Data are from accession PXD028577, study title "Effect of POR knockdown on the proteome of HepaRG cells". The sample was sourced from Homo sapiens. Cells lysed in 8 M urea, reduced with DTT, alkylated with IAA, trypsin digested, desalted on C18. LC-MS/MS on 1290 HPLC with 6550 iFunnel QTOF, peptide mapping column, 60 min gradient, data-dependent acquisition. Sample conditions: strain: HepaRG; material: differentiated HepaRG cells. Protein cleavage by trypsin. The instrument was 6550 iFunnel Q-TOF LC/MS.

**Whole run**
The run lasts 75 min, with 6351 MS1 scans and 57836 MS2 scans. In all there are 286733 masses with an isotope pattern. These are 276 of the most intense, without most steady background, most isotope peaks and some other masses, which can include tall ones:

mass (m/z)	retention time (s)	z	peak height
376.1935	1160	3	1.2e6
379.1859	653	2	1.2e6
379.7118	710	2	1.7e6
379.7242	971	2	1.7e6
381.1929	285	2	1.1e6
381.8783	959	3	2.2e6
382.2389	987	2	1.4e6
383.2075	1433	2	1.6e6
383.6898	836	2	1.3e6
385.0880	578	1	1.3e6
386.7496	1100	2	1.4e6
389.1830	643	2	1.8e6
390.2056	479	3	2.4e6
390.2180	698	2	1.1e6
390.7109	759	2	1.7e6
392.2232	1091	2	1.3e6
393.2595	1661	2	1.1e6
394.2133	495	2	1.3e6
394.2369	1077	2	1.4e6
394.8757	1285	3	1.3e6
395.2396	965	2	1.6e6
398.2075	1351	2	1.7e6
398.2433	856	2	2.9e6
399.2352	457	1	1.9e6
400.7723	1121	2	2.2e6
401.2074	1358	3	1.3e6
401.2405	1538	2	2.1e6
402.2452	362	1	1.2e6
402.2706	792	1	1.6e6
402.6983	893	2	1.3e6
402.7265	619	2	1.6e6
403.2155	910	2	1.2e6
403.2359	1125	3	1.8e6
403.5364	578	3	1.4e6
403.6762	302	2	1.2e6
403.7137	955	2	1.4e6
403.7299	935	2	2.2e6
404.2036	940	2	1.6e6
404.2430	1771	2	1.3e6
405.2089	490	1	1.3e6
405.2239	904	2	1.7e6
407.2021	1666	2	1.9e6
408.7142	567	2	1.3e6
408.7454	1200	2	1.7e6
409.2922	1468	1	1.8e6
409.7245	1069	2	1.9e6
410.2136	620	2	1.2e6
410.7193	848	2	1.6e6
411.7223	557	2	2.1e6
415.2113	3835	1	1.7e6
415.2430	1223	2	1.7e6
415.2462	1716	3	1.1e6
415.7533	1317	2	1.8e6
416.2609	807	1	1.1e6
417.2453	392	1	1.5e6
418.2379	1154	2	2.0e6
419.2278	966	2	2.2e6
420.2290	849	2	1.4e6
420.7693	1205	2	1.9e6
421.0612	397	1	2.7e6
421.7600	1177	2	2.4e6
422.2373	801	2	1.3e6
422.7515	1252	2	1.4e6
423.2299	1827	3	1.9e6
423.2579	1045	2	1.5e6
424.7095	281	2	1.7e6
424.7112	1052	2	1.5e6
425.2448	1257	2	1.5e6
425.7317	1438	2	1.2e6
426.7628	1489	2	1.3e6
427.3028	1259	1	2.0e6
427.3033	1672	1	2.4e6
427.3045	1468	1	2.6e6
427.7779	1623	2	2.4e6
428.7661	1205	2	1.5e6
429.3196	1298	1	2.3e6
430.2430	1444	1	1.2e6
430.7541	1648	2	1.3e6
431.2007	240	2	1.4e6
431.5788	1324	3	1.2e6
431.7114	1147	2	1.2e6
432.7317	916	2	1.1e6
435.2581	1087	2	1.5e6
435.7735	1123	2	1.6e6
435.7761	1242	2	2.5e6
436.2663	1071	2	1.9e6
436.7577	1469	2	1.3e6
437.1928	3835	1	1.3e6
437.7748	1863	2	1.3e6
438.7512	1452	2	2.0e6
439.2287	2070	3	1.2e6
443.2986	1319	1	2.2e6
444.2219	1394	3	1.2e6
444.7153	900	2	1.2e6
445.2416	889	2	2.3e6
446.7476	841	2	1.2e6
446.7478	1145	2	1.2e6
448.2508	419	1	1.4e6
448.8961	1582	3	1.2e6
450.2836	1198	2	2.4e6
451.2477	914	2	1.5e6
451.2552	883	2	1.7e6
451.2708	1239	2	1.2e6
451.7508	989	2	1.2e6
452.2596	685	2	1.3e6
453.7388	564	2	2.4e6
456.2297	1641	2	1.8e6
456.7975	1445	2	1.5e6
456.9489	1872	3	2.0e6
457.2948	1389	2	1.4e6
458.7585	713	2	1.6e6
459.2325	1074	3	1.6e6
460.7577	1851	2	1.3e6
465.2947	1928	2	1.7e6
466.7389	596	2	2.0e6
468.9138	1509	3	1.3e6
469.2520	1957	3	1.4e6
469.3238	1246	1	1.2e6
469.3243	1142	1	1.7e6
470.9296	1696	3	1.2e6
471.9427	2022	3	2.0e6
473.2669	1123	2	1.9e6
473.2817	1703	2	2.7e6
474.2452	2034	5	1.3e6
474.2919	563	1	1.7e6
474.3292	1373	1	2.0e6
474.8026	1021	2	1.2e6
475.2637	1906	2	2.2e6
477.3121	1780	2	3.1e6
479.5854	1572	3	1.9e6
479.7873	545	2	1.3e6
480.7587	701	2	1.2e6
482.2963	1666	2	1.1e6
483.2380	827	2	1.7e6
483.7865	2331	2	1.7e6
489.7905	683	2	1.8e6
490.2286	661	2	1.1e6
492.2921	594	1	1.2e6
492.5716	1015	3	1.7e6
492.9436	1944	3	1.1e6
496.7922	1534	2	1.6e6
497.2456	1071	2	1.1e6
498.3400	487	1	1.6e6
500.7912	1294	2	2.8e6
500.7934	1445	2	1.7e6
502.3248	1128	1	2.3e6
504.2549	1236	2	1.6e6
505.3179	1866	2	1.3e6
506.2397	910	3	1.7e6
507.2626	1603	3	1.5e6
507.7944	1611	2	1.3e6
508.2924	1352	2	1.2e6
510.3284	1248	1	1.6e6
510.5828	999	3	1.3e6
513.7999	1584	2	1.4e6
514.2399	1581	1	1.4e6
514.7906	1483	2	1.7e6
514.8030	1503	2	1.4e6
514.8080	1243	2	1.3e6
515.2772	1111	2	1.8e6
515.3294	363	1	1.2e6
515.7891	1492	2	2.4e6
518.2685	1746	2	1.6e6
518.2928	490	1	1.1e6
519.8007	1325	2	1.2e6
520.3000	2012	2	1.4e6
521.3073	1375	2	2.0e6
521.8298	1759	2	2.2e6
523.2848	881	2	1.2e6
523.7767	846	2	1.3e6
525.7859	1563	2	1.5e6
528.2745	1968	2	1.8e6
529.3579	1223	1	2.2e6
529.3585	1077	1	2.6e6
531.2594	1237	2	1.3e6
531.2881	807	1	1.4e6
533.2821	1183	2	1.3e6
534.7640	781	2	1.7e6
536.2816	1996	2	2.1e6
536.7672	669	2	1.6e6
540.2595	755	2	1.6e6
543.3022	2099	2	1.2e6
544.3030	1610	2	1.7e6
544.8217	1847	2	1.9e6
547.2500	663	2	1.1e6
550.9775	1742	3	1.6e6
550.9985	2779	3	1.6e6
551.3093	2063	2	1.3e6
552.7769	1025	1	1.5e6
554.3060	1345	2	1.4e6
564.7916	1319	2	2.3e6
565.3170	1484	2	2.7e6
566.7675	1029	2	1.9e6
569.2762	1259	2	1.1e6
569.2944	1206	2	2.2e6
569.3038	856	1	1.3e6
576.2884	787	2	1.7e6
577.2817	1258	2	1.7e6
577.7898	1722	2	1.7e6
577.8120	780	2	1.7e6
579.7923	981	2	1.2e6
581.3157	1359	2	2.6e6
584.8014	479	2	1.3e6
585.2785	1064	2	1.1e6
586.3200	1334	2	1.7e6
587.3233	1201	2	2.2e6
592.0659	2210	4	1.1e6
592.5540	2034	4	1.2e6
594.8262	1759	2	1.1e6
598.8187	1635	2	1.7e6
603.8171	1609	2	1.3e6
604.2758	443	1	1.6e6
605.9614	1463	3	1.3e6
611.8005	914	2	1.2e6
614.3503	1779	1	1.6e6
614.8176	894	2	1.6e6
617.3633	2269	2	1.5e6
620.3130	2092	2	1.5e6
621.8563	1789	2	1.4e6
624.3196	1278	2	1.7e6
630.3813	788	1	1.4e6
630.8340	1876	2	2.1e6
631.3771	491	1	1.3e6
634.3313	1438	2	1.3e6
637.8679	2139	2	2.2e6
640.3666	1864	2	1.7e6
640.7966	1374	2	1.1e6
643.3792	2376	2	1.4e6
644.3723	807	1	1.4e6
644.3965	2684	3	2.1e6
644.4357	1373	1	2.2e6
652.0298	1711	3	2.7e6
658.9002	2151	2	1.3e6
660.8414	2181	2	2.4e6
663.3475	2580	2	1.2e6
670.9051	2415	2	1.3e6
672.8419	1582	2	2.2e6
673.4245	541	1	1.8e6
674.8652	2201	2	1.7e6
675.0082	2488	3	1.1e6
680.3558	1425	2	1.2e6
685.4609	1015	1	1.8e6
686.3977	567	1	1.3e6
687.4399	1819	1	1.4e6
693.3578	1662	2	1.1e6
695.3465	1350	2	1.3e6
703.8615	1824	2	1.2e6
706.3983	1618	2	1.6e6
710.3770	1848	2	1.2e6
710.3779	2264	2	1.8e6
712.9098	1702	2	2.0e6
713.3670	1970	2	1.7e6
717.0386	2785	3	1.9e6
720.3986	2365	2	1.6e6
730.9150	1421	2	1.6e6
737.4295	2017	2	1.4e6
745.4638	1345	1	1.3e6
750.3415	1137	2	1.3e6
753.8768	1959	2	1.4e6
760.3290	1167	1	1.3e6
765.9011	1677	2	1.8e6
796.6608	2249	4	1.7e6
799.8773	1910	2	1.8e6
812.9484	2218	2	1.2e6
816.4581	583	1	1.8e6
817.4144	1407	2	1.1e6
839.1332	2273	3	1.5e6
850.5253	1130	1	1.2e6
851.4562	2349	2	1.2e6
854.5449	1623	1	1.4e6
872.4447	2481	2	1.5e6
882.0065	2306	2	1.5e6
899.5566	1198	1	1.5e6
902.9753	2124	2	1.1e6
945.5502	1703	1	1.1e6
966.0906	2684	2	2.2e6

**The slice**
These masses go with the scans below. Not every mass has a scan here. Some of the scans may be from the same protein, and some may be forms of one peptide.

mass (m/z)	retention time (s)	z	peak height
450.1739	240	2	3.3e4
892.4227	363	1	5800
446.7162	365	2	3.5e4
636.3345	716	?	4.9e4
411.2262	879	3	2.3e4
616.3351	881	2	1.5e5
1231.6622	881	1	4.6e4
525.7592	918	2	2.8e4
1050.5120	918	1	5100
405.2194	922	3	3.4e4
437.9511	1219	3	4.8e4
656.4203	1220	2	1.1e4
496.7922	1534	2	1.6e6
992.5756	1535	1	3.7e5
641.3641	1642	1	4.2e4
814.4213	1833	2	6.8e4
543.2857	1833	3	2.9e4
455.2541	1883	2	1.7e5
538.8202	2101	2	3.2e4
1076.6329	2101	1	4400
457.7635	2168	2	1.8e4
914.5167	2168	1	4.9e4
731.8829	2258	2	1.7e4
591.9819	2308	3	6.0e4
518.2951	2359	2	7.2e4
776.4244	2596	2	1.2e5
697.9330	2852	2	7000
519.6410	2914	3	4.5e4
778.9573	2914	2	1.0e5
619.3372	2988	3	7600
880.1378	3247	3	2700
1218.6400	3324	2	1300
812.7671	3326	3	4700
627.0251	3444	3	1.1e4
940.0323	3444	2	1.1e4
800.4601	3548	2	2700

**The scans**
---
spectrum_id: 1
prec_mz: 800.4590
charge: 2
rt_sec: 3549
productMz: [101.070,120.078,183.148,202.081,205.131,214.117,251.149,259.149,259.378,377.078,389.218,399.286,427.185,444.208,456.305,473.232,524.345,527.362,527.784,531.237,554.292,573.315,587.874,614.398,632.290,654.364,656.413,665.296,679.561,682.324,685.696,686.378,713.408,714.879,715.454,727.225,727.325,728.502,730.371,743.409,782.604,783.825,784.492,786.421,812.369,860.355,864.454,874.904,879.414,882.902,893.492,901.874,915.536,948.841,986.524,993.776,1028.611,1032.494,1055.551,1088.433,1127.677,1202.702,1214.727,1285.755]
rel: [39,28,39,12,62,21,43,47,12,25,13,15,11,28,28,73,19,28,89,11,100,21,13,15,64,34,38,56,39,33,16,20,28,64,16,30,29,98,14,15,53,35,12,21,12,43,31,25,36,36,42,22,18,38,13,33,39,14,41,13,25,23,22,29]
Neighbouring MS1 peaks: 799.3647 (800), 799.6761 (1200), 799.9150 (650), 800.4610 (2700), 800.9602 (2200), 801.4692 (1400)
Suggested sequence: (+43.01)-SALASVIMGLSPILGK
Probability: 75%
Protein: Serine/threonine-protein phosphatase 2A 65 kDa regulatory subunit A alpha isoform (PPP2R1A, P30153), if the peptide is right
Peak assignments: 202.08 [b(2)]; 473.23 [b(5)]; 527.36 [y(5)]; 554.29 [b(6)-H2O]; 614.40 [y(6)]; 784.49 [y(8)]; 915.54 [y(9)]; 986.52 [b(10)]; 1028.61 [y(10)]; 1055.55 [b(11)-H2O]; 1127.68 [y(11)]; 1214.73 [y(12)]; 1285.76 [y(13)]

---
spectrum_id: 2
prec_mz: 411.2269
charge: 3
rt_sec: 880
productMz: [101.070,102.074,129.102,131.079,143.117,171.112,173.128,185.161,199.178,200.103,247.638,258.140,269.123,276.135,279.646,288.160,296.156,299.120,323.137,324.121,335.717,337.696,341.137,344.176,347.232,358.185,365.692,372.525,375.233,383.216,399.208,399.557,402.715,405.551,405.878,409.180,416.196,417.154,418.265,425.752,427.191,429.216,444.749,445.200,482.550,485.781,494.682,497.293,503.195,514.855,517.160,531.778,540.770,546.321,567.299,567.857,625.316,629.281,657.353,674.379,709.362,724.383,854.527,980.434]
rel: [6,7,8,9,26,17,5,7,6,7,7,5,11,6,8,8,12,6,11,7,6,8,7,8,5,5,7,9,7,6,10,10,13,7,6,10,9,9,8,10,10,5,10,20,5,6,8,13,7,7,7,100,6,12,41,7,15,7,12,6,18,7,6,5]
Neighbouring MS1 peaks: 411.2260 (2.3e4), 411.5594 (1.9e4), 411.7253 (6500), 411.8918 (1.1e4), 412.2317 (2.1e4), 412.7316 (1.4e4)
Suggested sequence: QAASSLQQASLK
Probability: 99%
Protein: Stress-70 protein, mitochondrial (HSPA9, P38646)
Peak assignments: 101.07 [a(1)]; 129.10 [y(1)-H2O]; 200.10 [b(2)]; 337.70 [y(6)^2]; 347.23 [y(3)]; 405.55 [precursor-NH3^3]; 418.27 [y(4)]; 427.19 [b(5)-H2O]; 445.20 [b(5)]; 546.32 [y(5)]; 657.35 [y(6)-NH3]; 674.38 [y(6)]

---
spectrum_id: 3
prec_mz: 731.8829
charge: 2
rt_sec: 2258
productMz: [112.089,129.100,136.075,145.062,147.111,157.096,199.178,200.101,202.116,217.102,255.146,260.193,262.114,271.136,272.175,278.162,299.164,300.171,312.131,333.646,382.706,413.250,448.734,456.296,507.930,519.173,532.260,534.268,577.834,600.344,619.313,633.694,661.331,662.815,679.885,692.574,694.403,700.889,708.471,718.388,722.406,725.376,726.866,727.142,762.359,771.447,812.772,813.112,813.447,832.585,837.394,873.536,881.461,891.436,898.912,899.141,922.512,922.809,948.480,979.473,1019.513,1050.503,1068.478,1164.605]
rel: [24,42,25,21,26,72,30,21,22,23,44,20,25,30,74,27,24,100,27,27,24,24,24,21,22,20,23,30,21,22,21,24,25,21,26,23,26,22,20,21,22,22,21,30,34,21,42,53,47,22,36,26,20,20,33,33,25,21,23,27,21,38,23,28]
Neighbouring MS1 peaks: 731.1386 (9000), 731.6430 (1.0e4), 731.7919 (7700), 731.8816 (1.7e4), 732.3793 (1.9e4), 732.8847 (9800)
Suggested sequence: WLLAAAGVEFEEK
Probability: 90%
Protein: Glutathione S-transferase A1 (GSTA1, P08263) (or a close relative)
Peak assignments: 129.10 [y(1)-H2O]; 147.11 [y(1)]; 272.18 [a(2)]; 300.17 [b(2)]; 413.25 [b(3)]; 762.36 [y(6)-H2O]; 837.39 [y(7)]; 979.47 [y(9)]; 1050.50 [y(10)]

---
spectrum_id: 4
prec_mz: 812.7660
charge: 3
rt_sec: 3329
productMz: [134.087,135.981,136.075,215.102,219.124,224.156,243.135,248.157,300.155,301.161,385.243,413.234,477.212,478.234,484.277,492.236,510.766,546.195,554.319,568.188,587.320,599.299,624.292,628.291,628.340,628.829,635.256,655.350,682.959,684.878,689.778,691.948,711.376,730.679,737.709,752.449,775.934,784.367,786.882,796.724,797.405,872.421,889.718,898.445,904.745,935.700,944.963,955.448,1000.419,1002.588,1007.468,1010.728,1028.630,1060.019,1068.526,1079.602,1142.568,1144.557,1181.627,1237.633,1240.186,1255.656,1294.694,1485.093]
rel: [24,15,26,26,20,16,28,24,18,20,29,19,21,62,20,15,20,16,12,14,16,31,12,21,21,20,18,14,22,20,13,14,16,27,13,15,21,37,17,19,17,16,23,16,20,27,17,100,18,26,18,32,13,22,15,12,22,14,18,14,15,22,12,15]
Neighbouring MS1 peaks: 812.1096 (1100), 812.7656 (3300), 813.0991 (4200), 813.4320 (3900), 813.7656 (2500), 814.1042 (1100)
Suggested sequence: IEGIADLGEMILLLPVC(+57.02)PPEEK
Probability: 90%
Protein: Glutathione S-transferase A1 (GSTA1, P08263)
Peak assignments: 243.14 [b(2)]; 300.16 [b(3)]; 385.24 [a(4)]; 413.23 [b(4)]; 478.23 [y(8)^2]; 484.28 [b(5)]; 599.30 [b(6)]; 898.45 [b(9)]; 955.45 [y(8)]; 1068.53 [y(9)]; 1142.57 [b(11)]; 1181.63 [y(10)]; 1237.63 [b(12)-H2O]; 1255.66 [b(12)]; 1294.69 [y(11)]

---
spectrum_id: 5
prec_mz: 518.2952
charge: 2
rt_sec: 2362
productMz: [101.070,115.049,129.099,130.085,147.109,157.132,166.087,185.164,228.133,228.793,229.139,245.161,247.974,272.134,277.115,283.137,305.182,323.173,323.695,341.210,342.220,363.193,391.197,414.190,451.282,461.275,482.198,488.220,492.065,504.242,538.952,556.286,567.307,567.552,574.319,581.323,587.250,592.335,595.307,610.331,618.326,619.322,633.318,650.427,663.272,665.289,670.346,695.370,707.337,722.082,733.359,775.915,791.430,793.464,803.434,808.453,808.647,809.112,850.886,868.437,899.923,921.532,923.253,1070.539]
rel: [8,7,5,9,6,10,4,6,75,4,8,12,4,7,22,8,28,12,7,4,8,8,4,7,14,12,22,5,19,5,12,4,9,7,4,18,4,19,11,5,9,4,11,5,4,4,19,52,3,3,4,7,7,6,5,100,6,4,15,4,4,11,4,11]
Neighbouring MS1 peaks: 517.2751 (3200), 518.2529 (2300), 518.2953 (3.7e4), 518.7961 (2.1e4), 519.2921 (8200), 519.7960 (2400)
Suggested sequence: (+43.01)-AILNYIASK
Probability: 80%
Protein: Glutathione S-transferase A1 (GSTA1, P08263) (or a close relative), if the peptide is right
Peak assignments: 115.05 [b(1)]; 130.09 [y(1)-NH3]; 228.13 [b(2)]; 229.14 [b(2) iso1]; 305.18 [y(3)]; 391.20 [int. LNY]; 461.28 [y(8)^2]; 581.32 [y(5)]; 618.33 [b(5)]; 695.37 [y(6)]; 791.43 [y(7)-NH3]; 808.45 [y(7)]; 921.53 [y(8)]

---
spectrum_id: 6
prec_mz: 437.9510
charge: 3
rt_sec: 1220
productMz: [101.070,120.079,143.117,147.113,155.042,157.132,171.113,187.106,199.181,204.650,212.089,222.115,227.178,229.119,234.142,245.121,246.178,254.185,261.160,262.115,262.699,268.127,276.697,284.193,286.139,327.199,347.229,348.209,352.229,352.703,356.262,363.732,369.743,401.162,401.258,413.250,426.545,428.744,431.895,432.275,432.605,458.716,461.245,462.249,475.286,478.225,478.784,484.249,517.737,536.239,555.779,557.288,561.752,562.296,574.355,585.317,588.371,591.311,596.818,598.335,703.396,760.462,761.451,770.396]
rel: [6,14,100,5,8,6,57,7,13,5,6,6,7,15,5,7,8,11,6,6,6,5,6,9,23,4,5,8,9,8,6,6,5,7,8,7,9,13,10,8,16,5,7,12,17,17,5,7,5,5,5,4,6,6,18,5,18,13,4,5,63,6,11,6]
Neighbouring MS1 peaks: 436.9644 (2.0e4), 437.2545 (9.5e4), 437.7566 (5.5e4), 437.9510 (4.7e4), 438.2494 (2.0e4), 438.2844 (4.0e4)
Suggested sequence: KKVPVSVNLLSK
Probability: 90%
Protein: Ribosomal L1 domain-containing protein 1 (RSL1D1, O76021)
Peak assignments: 147.11 [y(1)]; 234.14 [y(2)]; 276.70 [b(5)^2]; 347.23 [y(3)]; 356.26 [b(3)]; 369.74 [b(7)^2]; 432.28 [precursor-NH3^3]; 478.78 [y(9)^2]; 574.36 [y(5)]; 760.46 [y(7)]

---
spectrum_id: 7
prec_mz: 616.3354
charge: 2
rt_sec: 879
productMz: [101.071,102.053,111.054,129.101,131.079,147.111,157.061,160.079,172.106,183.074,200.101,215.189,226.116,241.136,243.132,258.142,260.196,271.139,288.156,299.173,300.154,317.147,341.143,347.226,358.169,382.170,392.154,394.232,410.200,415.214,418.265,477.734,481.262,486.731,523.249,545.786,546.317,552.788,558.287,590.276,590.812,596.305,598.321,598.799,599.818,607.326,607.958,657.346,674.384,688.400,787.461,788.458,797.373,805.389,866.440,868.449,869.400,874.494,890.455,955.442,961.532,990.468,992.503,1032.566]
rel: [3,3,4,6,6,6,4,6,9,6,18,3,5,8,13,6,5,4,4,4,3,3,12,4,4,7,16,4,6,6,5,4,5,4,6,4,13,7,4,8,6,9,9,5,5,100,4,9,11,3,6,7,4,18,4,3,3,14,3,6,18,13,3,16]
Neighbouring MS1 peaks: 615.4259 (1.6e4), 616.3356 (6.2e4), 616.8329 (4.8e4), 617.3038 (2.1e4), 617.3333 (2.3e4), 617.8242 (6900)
Same neutral mass as scan 2, in a different charge state and at about the same time. The peaks in common include scan 2's b(2), y(3), y(4), y(5) and y(6).
Suggested sequence: QAASSLQQASLK
Probability: 99%
Protein: Stress-70 protein, mitochondrial (HSPA9, P38646)
Peak assignments: 101.07 [a(1)]; 129.10 [y(1)-H2O]; 147.11 [y(1)]; 172.11 [a(2)]; 183.07 [b(2)-NH3]; 200.10 [b(2)]; 260.20 [y(2)]; 271.14 [b(3)]; 288.16 [int. SSL]; 341.14 [b(4)-NH3]; 347.23 [y(3)]; 358.17 [b(4)]; 394.23 [y(7)^2]; 418.27 [y(4)]; 481.26 [y(9)^2]; 546.32 [y(5)]; 558.29 [b(6)]; 607.33 [precursor-H2O^2]; 657.35 [y(6)-NH3]; 674.38 [y(6)]; 787.46 [y(7)]; 797.37 [b(8)-NH3]; 874.49 [y(8)]; 955.44 [b(10)-NH3]; 961.53 [y(9)]; 1032.57 [y(10)]

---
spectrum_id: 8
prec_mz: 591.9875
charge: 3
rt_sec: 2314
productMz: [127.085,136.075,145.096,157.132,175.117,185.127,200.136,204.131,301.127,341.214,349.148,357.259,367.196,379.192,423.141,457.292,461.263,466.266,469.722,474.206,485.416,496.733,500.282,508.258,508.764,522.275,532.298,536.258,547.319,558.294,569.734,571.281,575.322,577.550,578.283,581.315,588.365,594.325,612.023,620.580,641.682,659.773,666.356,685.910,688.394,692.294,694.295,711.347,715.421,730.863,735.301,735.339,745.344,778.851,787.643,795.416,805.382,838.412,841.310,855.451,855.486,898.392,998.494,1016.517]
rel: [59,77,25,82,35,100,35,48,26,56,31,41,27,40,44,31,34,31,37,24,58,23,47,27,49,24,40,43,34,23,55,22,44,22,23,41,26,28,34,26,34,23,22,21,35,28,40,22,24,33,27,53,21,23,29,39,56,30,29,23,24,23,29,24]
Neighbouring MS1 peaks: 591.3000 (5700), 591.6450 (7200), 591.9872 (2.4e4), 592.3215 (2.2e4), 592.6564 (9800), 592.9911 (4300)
Suggested sequence: AILNYIASK(+43.01)YNLYGK
Probability: 80%
Could also be: AILNYIASKYNLYGK(+43.01) (10%)
Protein: Glutathione S-transferase A1 (GSTA1, P08263) (or a close relative)
Peak assignments, taking the likeliest candidate: 136.08 [Imm-Y]; 157.13 [a(2)]; 185.13 [b(2)]; 204.13 [y(2)]; 341.21 [int. ILN]; 367.20 [y(3)]; 379.19 [y(6)^2]; 500.28 [b(9)-H2O^2]; 508.26 [y(8)^2]; 547.32 [a(5)]; 558.29 [b(5)-NH3]; 575.32 [b(5)]; 594.33 [y(5)]; 688.39 [b(6)]; 795.42 [y(13)^2]; 998.49 [y(8)-NH3]

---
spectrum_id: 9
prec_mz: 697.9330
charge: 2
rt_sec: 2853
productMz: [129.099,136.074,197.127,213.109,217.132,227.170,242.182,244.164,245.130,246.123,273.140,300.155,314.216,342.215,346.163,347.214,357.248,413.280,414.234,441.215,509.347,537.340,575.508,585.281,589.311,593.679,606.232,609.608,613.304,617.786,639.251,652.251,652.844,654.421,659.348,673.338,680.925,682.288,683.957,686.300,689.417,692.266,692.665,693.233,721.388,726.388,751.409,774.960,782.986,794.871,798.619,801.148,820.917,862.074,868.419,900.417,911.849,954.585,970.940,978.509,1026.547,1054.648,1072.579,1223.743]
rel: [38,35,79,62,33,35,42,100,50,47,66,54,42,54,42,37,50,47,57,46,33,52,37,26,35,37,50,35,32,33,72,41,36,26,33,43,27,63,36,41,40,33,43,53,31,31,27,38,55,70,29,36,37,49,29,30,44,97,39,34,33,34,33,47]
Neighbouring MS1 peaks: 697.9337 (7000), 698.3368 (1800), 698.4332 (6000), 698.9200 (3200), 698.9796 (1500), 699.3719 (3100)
Suggested sequence: none found

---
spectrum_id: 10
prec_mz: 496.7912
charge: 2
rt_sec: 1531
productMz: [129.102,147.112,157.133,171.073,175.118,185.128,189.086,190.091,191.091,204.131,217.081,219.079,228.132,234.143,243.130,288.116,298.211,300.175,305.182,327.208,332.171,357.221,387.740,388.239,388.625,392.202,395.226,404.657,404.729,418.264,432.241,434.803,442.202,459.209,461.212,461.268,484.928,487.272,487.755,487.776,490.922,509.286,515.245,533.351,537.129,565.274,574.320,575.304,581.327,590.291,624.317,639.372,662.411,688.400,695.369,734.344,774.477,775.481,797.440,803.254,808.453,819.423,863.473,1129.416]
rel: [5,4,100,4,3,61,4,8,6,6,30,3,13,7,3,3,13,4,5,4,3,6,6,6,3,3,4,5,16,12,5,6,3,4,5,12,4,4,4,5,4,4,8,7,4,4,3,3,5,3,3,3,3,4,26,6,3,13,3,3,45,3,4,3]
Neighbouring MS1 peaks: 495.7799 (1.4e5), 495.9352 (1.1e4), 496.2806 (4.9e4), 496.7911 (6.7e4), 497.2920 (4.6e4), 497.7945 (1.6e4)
Suggested sequence: AILNYIASK
Probability: 99%
Protein: Glutathione S-transferase A1 (GSTA1, P08263) (or a close relative)
Peak assignments: 129.10 [y(1)-H2O]; 147.11 [y(1)]; 157.13 [a(2)]; 185.13 [b(2)]; 228.13 [int. LN]; 234.14 [y(2)]; 298.21 [b(3)]; 305.18 [y(3)]; 395.23 [b(4)-NH3]; 404.73 [y(7)^2]; 418.26 [y(4)]; 461.27 [y(8)^2]; 581.33 [y(5)]; 688.40 [b(6)]; 695.37 [y(6)]; 808.45 [y(7)]

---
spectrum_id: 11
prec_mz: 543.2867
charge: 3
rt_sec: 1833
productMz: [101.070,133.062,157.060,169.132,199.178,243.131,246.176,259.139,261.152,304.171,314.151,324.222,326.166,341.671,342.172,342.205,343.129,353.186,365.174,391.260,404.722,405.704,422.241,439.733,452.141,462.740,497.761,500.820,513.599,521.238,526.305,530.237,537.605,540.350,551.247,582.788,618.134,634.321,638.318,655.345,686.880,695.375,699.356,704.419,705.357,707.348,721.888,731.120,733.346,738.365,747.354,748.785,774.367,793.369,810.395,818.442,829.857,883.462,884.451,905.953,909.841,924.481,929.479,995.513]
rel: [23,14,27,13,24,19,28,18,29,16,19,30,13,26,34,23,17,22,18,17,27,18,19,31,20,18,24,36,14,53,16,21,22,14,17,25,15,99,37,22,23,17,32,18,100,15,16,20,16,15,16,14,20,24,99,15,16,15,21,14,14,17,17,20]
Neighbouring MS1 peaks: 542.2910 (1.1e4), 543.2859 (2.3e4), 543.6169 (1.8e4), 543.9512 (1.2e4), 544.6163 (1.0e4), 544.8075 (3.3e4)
Suggested sequence: LPIDENQLALEMNK
Probability: 90%
Protein: Neprilysin (MME, P08473)
Peak assignments: 101.07 [Imm-Q]; 261.15 [y(2)]; 324.22 [b(3)]; 353.19 [y(6)^2]; 521.24 [y(4)]; 537.61 [precursor-NH3^3]; 634.32 [y(5)]; 705.36 [y(6)]; 793.37 [b(7)-NH3]; 810.40 [b(7)]; 818.44 [y(7)]; 929.48 [y(8)-NH3]

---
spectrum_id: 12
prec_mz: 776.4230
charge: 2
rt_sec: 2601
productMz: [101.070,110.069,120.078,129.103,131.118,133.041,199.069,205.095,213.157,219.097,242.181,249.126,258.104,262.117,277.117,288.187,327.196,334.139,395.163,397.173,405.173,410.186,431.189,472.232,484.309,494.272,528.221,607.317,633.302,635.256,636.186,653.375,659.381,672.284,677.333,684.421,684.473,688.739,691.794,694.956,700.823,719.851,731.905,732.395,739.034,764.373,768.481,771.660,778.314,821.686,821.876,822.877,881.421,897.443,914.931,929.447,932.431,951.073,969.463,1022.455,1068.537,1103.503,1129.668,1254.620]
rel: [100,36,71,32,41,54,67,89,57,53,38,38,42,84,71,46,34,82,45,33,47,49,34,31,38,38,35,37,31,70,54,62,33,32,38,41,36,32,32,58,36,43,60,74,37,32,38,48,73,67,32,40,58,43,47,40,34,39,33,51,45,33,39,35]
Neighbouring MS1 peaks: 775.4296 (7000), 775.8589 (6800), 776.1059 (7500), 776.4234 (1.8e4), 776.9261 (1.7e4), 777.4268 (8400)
Suggested sequence: LKEIVTNFLAGFEA
Probability: 99%
Protein: ATP synthase F(1) complex subunit alpha, mitochondrial (ATP5F1A, P25705)
Peak assignments: 120.08 [Imm-F]; 219.10 [y(2)]; 405.17 [y(4)-H2O]; 484.31 [b(4)]; 607.32 [y(6)]; 684.42 [b(6)]; 731.91 [b(13)^2]; 969.46 [y(9)]; 1068.54 [y(10)]; 1129.67 [b(10)]

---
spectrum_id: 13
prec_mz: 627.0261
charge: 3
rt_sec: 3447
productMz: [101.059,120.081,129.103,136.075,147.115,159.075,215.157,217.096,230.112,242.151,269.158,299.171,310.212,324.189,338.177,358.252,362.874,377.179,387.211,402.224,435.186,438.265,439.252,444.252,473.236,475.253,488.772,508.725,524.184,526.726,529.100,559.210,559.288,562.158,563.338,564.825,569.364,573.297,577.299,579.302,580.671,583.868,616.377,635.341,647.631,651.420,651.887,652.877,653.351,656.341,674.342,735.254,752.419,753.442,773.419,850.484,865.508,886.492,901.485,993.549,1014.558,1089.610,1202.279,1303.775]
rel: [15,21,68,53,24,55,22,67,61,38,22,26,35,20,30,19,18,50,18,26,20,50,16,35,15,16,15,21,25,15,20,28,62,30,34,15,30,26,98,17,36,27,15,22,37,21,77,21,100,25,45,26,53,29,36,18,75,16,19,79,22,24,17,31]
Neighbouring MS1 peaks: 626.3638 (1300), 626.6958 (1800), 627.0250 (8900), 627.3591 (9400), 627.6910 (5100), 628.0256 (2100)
Suggested sequence: TGAFSIPVIQIVYETLK
Probability: 99%
Protein: ATP-dependent RNA helicase DDX1 (DDX1, Q92499)
Peak assignments: 120.08 [Imm-F]; 129.10 [y(1)-H2O]; 136.08 [Imm-Y]; 147.12 [y(1)]; 159.08 [b(2)]; 230.11 [b(3)]; 242.15 [int. IQ]; 310.21 [int. IPV]; 377.18 [b(4)]; 488.77 [y(8)-NH3^2]; 559.29 [b(6)-H2O]; 577.30 [b(6)]; 635.34 [y(5)-H2O]; 651.89 [y(11)^2]; 653.35 [y(5)]; 656.34 [b(7)-H2O]; 674.34 [b(7)]; 752.42 [y(6)]; 773.42 [b(8)]; 865.51 [y(7)]; 886.49 [b(9)]; 993.55 [y(8)]; 1014.56 [b(10)]; 1089.61 [y(9)-NH3]

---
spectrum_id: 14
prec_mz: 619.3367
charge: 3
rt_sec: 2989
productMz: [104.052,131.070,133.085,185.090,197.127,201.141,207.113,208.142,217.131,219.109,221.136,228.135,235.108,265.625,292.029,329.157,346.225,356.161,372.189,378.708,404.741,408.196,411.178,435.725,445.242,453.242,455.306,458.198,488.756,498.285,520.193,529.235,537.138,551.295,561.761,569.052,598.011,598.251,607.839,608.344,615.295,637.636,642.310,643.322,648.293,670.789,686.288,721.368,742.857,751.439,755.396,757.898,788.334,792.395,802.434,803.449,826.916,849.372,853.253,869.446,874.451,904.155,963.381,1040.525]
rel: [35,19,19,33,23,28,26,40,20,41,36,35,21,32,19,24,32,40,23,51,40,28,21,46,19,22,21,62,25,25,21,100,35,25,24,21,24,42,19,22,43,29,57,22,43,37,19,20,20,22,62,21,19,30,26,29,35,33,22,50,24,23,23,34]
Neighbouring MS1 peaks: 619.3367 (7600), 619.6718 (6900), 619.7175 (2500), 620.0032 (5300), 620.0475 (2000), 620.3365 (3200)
Suggested sequence: FSPLTTNLINLLAEN(-17.03)GR
Probability: 70%
Protein: ATP synthase peripheral stalk subunit OSCP, mitochondrial (ATP5PO, P48047), if the peptide is right
Peak assignments: 207.11 [a(2)]; 235.11 [b(2)]; 329.16 [y(3)]; 445.24 [b(4)]; 458.20 [y(4)]; 529.24 [y(5)]; 642.31 [y(6)]; 755.40 [y(7)]; 802.43 [y(15)-H2O^2]; 869.45 [y(8)]; 874.45 [b(8)]

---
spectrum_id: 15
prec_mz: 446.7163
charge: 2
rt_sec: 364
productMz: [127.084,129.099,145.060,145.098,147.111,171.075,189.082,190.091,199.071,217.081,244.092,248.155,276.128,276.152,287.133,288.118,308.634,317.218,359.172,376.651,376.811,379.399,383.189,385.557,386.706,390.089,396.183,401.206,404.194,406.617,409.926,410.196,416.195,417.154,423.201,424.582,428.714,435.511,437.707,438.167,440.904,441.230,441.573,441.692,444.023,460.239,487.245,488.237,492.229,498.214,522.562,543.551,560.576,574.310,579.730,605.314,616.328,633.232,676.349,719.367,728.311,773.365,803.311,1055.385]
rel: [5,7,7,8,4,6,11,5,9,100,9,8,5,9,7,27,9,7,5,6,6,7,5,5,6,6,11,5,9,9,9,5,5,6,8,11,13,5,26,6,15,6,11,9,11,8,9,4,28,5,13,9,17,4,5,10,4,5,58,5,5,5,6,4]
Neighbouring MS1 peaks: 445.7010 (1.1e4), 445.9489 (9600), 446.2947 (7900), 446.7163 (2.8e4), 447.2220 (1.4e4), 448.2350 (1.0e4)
Suggested sequence: TDAISEEK
Probability: 99%
Protein: Small COPII coat GTPase SAR1A (SAR1A, Q9NR31)
Peak assignments: 147.11 [y(1)]; 199.07 [b(2)-H2O]; 217.08 [b(2)]; 276.15 [y(2)]; 288.12 [b(3)]; 383.19 [b(4)-H2O]; 401.21 [b(4)]; 437.71 [precursor-H2O^2]; 460.24 [a(5)]; 488.24 [b(5)]; 492.23 [y(4)]; 605.31 [y(5)]; 676.35 [y(6)]; 728.31 [b(7)-H2O]; 773.37 [y(7)-H2O]

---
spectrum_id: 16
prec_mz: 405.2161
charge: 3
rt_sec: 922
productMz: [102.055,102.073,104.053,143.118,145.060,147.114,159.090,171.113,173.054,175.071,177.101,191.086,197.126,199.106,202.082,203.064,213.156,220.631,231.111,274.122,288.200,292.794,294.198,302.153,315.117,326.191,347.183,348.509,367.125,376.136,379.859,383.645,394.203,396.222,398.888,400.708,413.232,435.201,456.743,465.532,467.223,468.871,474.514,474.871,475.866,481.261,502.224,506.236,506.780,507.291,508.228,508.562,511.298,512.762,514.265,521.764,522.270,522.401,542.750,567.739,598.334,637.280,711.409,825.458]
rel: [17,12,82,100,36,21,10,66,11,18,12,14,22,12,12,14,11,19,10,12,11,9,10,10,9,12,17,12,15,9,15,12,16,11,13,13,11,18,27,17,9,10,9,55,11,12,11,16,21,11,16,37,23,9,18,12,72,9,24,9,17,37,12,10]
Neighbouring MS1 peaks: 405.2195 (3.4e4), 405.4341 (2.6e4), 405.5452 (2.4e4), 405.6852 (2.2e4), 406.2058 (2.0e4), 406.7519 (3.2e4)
Suggested sequence: AVMSNLSAHGVK
Probability: 99%
Protein: Stalled ribosome sensor GCN1 (GCN1, Q92616)
Peak assignments: 104.05 [Imm-M]; 143.12 [a(2)]; 147.11 [y(1)]; 171.11 [b(2)]; 220.63 [y(4)^2]; 302.15 [b(3)]; 413.23 [y(8)^2]; 456.74 [y(9)^2]; 511.30 [y(5)]; 522.27 [y(10)^2]; 598.33 [y(6)]; 711.41 [y(7)]; 825.46 [y(8)]

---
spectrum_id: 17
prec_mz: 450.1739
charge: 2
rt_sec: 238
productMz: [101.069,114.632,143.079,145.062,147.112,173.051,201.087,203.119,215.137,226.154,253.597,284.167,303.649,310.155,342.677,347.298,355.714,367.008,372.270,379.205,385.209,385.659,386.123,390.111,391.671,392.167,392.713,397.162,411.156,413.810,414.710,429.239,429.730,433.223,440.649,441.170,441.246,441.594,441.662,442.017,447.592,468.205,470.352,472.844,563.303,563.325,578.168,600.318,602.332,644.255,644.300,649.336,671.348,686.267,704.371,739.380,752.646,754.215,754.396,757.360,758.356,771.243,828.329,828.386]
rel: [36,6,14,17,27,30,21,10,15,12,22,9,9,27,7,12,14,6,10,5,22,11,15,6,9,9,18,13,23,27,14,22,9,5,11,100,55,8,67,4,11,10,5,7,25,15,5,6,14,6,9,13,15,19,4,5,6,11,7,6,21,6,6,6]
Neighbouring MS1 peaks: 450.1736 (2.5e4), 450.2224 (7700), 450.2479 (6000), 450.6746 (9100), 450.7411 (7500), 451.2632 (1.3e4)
Suggested sequence: none found

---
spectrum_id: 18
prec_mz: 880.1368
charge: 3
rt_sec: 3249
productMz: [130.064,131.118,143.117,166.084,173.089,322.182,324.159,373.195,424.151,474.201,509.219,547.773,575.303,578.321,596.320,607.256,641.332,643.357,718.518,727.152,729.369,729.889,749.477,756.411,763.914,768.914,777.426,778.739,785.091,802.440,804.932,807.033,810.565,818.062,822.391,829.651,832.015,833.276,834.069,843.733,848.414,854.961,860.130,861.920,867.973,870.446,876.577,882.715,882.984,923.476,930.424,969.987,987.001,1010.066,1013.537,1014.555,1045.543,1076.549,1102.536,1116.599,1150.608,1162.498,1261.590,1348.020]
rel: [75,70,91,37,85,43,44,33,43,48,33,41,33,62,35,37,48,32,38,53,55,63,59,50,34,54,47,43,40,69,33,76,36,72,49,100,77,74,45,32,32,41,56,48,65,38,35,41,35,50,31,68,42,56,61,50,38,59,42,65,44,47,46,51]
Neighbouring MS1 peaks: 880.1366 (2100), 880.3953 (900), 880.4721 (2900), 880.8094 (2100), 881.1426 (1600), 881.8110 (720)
Suggested sequence: MAGLK(+43.01)VLQLINDNTATALSYGVFR
Probability: 30%
Could also be: (+43.01)-MAGLKVLQLINDNTATALSYGVFR (5%)
Protein: Hypoxia up-regulated protein 1 (HYOU1, Q9Y4L1), if the peptide is right
Peak assignments, taking the likeliest candidate: 322.18 [y(2)]; 373.20 [b(4)]; 641.33 [y(5)]; 643.36 [b(6)]; 768.91 [b(14)-H2O^2]; 804.93 [b(15)-NH3^2]; 854.96 [b(16)-H2O^2]; 1013.54 [y(9)]; 1150.61 [b(22)-NH3^2]

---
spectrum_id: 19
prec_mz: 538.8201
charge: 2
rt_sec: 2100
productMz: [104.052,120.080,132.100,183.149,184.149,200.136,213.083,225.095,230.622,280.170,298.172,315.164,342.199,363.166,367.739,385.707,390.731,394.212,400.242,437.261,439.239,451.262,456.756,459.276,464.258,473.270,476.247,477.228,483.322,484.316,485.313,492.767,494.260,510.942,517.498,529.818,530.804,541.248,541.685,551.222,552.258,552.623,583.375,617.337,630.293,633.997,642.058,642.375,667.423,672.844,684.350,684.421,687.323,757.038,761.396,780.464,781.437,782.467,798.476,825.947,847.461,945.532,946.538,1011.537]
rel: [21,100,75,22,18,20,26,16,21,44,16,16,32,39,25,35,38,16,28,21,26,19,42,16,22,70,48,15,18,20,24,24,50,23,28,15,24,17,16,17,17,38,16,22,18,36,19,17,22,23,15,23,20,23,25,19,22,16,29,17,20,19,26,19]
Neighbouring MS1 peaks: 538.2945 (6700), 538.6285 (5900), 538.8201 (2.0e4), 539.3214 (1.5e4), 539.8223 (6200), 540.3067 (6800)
Compared with scan 12, this peptide measures about 475.21 Da lighter. Shared peaks include scan 12's b(4) and b(6). Moved by the same mass: scan 12's y(9) to 494.26 (y(4) here).
Suggested sequence: LKEIVTNFL
Probability: 95%
Protein: ATP synthase F(1) complex subunit alpha, mitochondrial (ATP5F1A, P25705)
Peak assignments: 120.08 [Imm-F]; 132.10 [y(1)]; 315.16 [int. VTN]; 342.20 [int. EIV]; 363.17 [int. TNF]; 390.73 [b(7)-H2O^2]; 464.26 [b(8)-H2O^2]; 473.27 [b(8)^2]; 476.25 [y(4)-H2O]; 477.23 [y(4)-NH3]; 484.32 [b(4)]; 494.26 [y(4)]; 529.82 [precursor-H2O^2]; 583.38 [b(5)]; 684.42 [b(6)]; 780.46 [b(7)-H2O]; 781.44 [b(7)-NH3]; 798.48 [b(7)]; 945.53 [b(8)]; 946.54 [y(8)-NH3]

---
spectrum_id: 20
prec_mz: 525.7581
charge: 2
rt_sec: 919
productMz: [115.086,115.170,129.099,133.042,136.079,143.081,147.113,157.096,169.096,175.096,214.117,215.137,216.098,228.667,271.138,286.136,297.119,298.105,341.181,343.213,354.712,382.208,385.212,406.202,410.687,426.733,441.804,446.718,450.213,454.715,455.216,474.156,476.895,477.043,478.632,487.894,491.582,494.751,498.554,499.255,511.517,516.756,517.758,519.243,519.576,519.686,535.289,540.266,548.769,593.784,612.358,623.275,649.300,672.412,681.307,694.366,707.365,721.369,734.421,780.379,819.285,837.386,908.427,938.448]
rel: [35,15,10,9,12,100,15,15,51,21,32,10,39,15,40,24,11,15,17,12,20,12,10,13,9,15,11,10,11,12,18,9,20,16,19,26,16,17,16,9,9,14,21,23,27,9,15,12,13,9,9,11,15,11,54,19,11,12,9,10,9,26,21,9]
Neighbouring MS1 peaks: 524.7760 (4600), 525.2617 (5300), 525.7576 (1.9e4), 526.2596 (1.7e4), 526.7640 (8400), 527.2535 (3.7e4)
Suggested sequence: AAAGVEFEEK
Probability: 99%
Protein: Glutathione S-transferase A1 (GSTA1, P08263) (or a close relative)
Peak assignments: 115.09 [a(2)]; 143.08 [b(2)]; 147.11 [y(1)]; 214.12 [b(3)]; 271.14 [b(4)]; 286.14 [int. GVE]; 410.69 [y(7)-NH3^2]; 454.72 [y(8)^2]; 499.26 [b(6)]; 516.76 [precursor-H2O^2]; 681.31 [y(5)]; 780.38 [y(6)]; 837.39 [y(7)]; 908.43 [y(8)]

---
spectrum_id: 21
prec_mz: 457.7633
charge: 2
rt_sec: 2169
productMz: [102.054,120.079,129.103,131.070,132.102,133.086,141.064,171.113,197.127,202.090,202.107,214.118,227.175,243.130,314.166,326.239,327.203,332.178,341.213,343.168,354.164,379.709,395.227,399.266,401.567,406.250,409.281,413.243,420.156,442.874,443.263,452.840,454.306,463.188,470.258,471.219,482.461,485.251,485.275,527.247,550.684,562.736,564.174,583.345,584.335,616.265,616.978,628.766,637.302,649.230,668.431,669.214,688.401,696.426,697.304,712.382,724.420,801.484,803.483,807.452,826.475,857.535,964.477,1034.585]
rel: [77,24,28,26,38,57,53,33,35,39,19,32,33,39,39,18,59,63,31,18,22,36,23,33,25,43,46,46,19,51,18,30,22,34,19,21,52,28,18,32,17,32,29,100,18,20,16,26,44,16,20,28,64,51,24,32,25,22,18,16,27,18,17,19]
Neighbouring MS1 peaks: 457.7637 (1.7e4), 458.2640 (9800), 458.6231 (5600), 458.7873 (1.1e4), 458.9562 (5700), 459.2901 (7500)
Suggested sequence: VGLALELEA
Probability: 98%
Protein: Non-selective voltage-gated ion channel VDAC2 (VDAC2, P45880)
Peak assignments: 102.05 [Imm-E]; 129.10 [a(2)]; 314.17 [y(3)-H2O]; 332.18 [y(3)]; 341.21 [b(4)]; 454.31 [b(5)]; 583.35 [b(6)]; 668.43 [a(7)]; 696.43 [b(7)]; 807.45 [b(8)-H2O]

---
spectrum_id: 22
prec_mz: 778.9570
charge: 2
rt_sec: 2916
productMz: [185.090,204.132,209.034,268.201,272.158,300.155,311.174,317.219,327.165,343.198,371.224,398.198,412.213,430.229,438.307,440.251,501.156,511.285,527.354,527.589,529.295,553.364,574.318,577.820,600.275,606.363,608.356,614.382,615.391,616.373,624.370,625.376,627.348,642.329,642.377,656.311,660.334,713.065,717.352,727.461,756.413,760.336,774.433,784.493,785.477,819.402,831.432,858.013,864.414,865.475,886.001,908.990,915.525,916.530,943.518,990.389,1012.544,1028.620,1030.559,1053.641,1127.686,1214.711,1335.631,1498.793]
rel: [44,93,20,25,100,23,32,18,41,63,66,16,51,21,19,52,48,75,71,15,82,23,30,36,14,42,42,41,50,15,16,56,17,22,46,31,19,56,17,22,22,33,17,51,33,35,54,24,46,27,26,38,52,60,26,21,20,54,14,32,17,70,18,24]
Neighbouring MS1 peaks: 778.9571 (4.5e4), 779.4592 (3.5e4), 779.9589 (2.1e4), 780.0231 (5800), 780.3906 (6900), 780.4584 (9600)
Suggested sequence: SALASVIMGLSPILGK
Probability: 99%
Protein: Serine/threonine-protein phosphatase 2A 65 kDa regulatory subunit A alpha isoform (PPP2R1A, P30153)
Peak assignments: 185.09 [int. SP]; 204.13 [y(2)]; 272.16 [b(3)]; 317.22 [y(3)]; 343.20 [b(4)]; 371.22 [int. LASV]; 412.21 [b(5)-H2O]; 430.23 [b(5)]; 511.29 [b(6)-H2O]; 527.35 [y(5)]; 529.30 [b(6)]; 614.38 [y(6)]; 624.37 [b(7)-H2O]; 642.38 [b(7)]; 727.46 [y(7)]; 784.49 [y(8)]; 915.53 [y(9)]; 916.53 [y(9) iso1]; 943.52 [b(10)]; 1012.54 [b(11)-H2O]; 1028.62 [y(10)]; 1030.56 [b(11)]; 1127.69 [y(11)]; 1214.71 [y(12)]

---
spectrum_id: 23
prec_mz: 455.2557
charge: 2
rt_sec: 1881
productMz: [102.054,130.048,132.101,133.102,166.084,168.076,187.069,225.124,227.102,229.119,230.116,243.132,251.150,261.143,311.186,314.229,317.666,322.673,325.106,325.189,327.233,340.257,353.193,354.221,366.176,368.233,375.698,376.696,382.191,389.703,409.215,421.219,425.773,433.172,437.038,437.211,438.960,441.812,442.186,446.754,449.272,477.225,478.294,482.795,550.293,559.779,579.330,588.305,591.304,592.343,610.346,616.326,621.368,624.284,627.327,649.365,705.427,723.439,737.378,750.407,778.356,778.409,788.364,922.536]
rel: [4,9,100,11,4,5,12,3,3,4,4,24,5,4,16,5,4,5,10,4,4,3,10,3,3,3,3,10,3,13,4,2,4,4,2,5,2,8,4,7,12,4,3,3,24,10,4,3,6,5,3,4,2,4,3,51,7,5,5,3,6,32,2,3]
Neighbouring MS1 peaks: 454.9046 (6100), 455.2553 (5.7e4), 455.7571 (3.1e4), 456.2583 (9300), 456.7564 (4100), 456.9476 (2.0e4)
Suggested sequence: ADIHLVEL
Probability: 98%
Protein: Glutathione S-transferase A1 (GSTA1, P08263) (or a close relative)
Peak assignments: 102.05 [Imm-E]; 132.10 [y(1)]; 187.07 [b(2)]; 229.12 [int. DI]; 243.13 [y(2)-H2O]; 251.15 [int. IH]; 261.14 [y(2)]; 325.19 [b(6)^2]; 366.18 [int. DIH]; 389.70 [b(7)^2]; 409.22 [a(4)]; 437.21 [b(4)]; 550.29 [b(5)]; 592.34 [y(5)-H2O]; 610.35 [y(5)]; 621.37 [a(6)]; 649.37 [b(6)]; 705.43 [y(6)-H2O]; 723.44 [y(6)]; 750.41 [a(7)]; 778.41 [b(7)]

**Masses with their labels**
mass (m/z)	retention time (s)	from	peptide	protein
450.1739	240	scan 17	unlabelled	-
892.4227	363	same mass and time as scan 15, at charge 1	TDAISEEK	SAR1A
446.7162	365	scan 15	TDAISEEK	SAR1A
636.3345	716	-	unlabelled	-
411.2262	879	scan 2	QAASSLQQASLK	HSPA9
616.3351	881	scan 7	QAASSLQQASLK	HSPA9
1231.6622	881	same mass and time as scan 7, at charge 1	QAASSLQQASLK	HSPA9
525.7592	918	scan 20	AAAGVEFEEK	GSTA1 (or a close relative)
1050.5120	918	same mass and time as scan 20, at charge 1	AAAGVEFEEK	GSTA1 (or a close relative)
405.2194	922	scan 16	AVMSNLSAHGVK	GCN1
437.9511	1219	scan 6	KKVPVSVNLLSK	RSL1D1
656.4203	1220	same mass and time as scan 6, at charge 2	KKVPVSVNLLSK	RSL1D1
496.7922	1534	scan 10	AILNYIASK	GSTA1 (or a close relative)
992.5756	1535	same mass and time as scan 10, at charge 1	AILNYIASK	GSTA1 (or a close relative)
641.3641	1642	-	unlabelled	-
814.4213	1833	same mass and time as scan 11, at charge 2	LPIDENQLALEMNK	MME
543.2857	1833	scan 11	LPIDENQLALEMNK	MME
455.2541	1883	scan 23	ADIHLVEL	GSTA1 (or a close relative)
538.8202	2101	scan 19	LKEIVTNFL	ATP5F1A
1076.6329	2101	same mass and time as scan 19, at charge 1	LKEIVTNFL	ATP5F1A
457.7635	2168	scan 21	VGLALELEA	VDAC2
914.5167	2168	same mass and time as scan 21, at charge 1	VGLALELEA	VDAC2
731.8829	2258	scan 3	WLLAAAGVEFEEK	GSTA1 (or a close relative)
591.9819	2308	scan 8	AILNYIASK(+43.01)YNLYGK (site uncertain)	GSTA1 (or a close relative)
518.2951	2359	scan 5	(+43.01)-AILNYIASK (uncertain)	GSTA1 (or a close relative), if the peptide is right
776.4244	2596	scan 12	LKEIVTNFLAGFEA	ATP5F1A
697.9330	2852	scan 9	unlabelled	-
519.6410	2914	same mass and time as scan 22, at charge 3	SALASVIMGLSPILGK	PPP2R1A
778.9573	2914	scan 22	SALASVIMGLSPILGK	PPP2R1A
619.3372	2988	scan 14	FSPLTTNLINLLAEN(-17.03)GR (uncertain)	ATP5PO, if the peptide is right
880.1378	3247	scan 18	MAGLK(+43.01)VLQLINDNTATALSYGVFR (only a guess)	HYOU1, if the peptide is right
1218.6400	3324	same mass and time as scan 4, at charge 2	IEGIADLGEMILLLPVC(+57.02)PPEEK	GSTA1
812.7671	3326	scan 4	IEGIADLGEMILLLPVC(+57.02)PPEEK	GSTA1
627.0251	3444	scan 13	TGAFSIPVIQIVYETLK	DDX1
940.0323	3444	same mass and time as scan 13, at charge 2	TGAFSIPVIQIVYETLK	DDX1
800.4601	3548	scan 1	(+43.01)-SALASVIMGLSPILGK (uncertain)	PPP2R1A, if the peptide is right

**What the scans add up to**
- Scans 3, 4, 8, 10, 20 and 23: 6 peptides of Glutathione S-transferase A1 (GSTA1, P08263). These scans cover residues 21-33, 70-84, 96-117 and 156-163 of its 222 residues. 5 of the peptides could also come from a close relative. Scan 5 may belong here too.
- Scans 12 and 19: 2 peptides of ATP synthase F(1) complex subunit alpha, mitochondrial (ATP5F1A, P25705). These scans cover residues 540-553 of its 553 residues.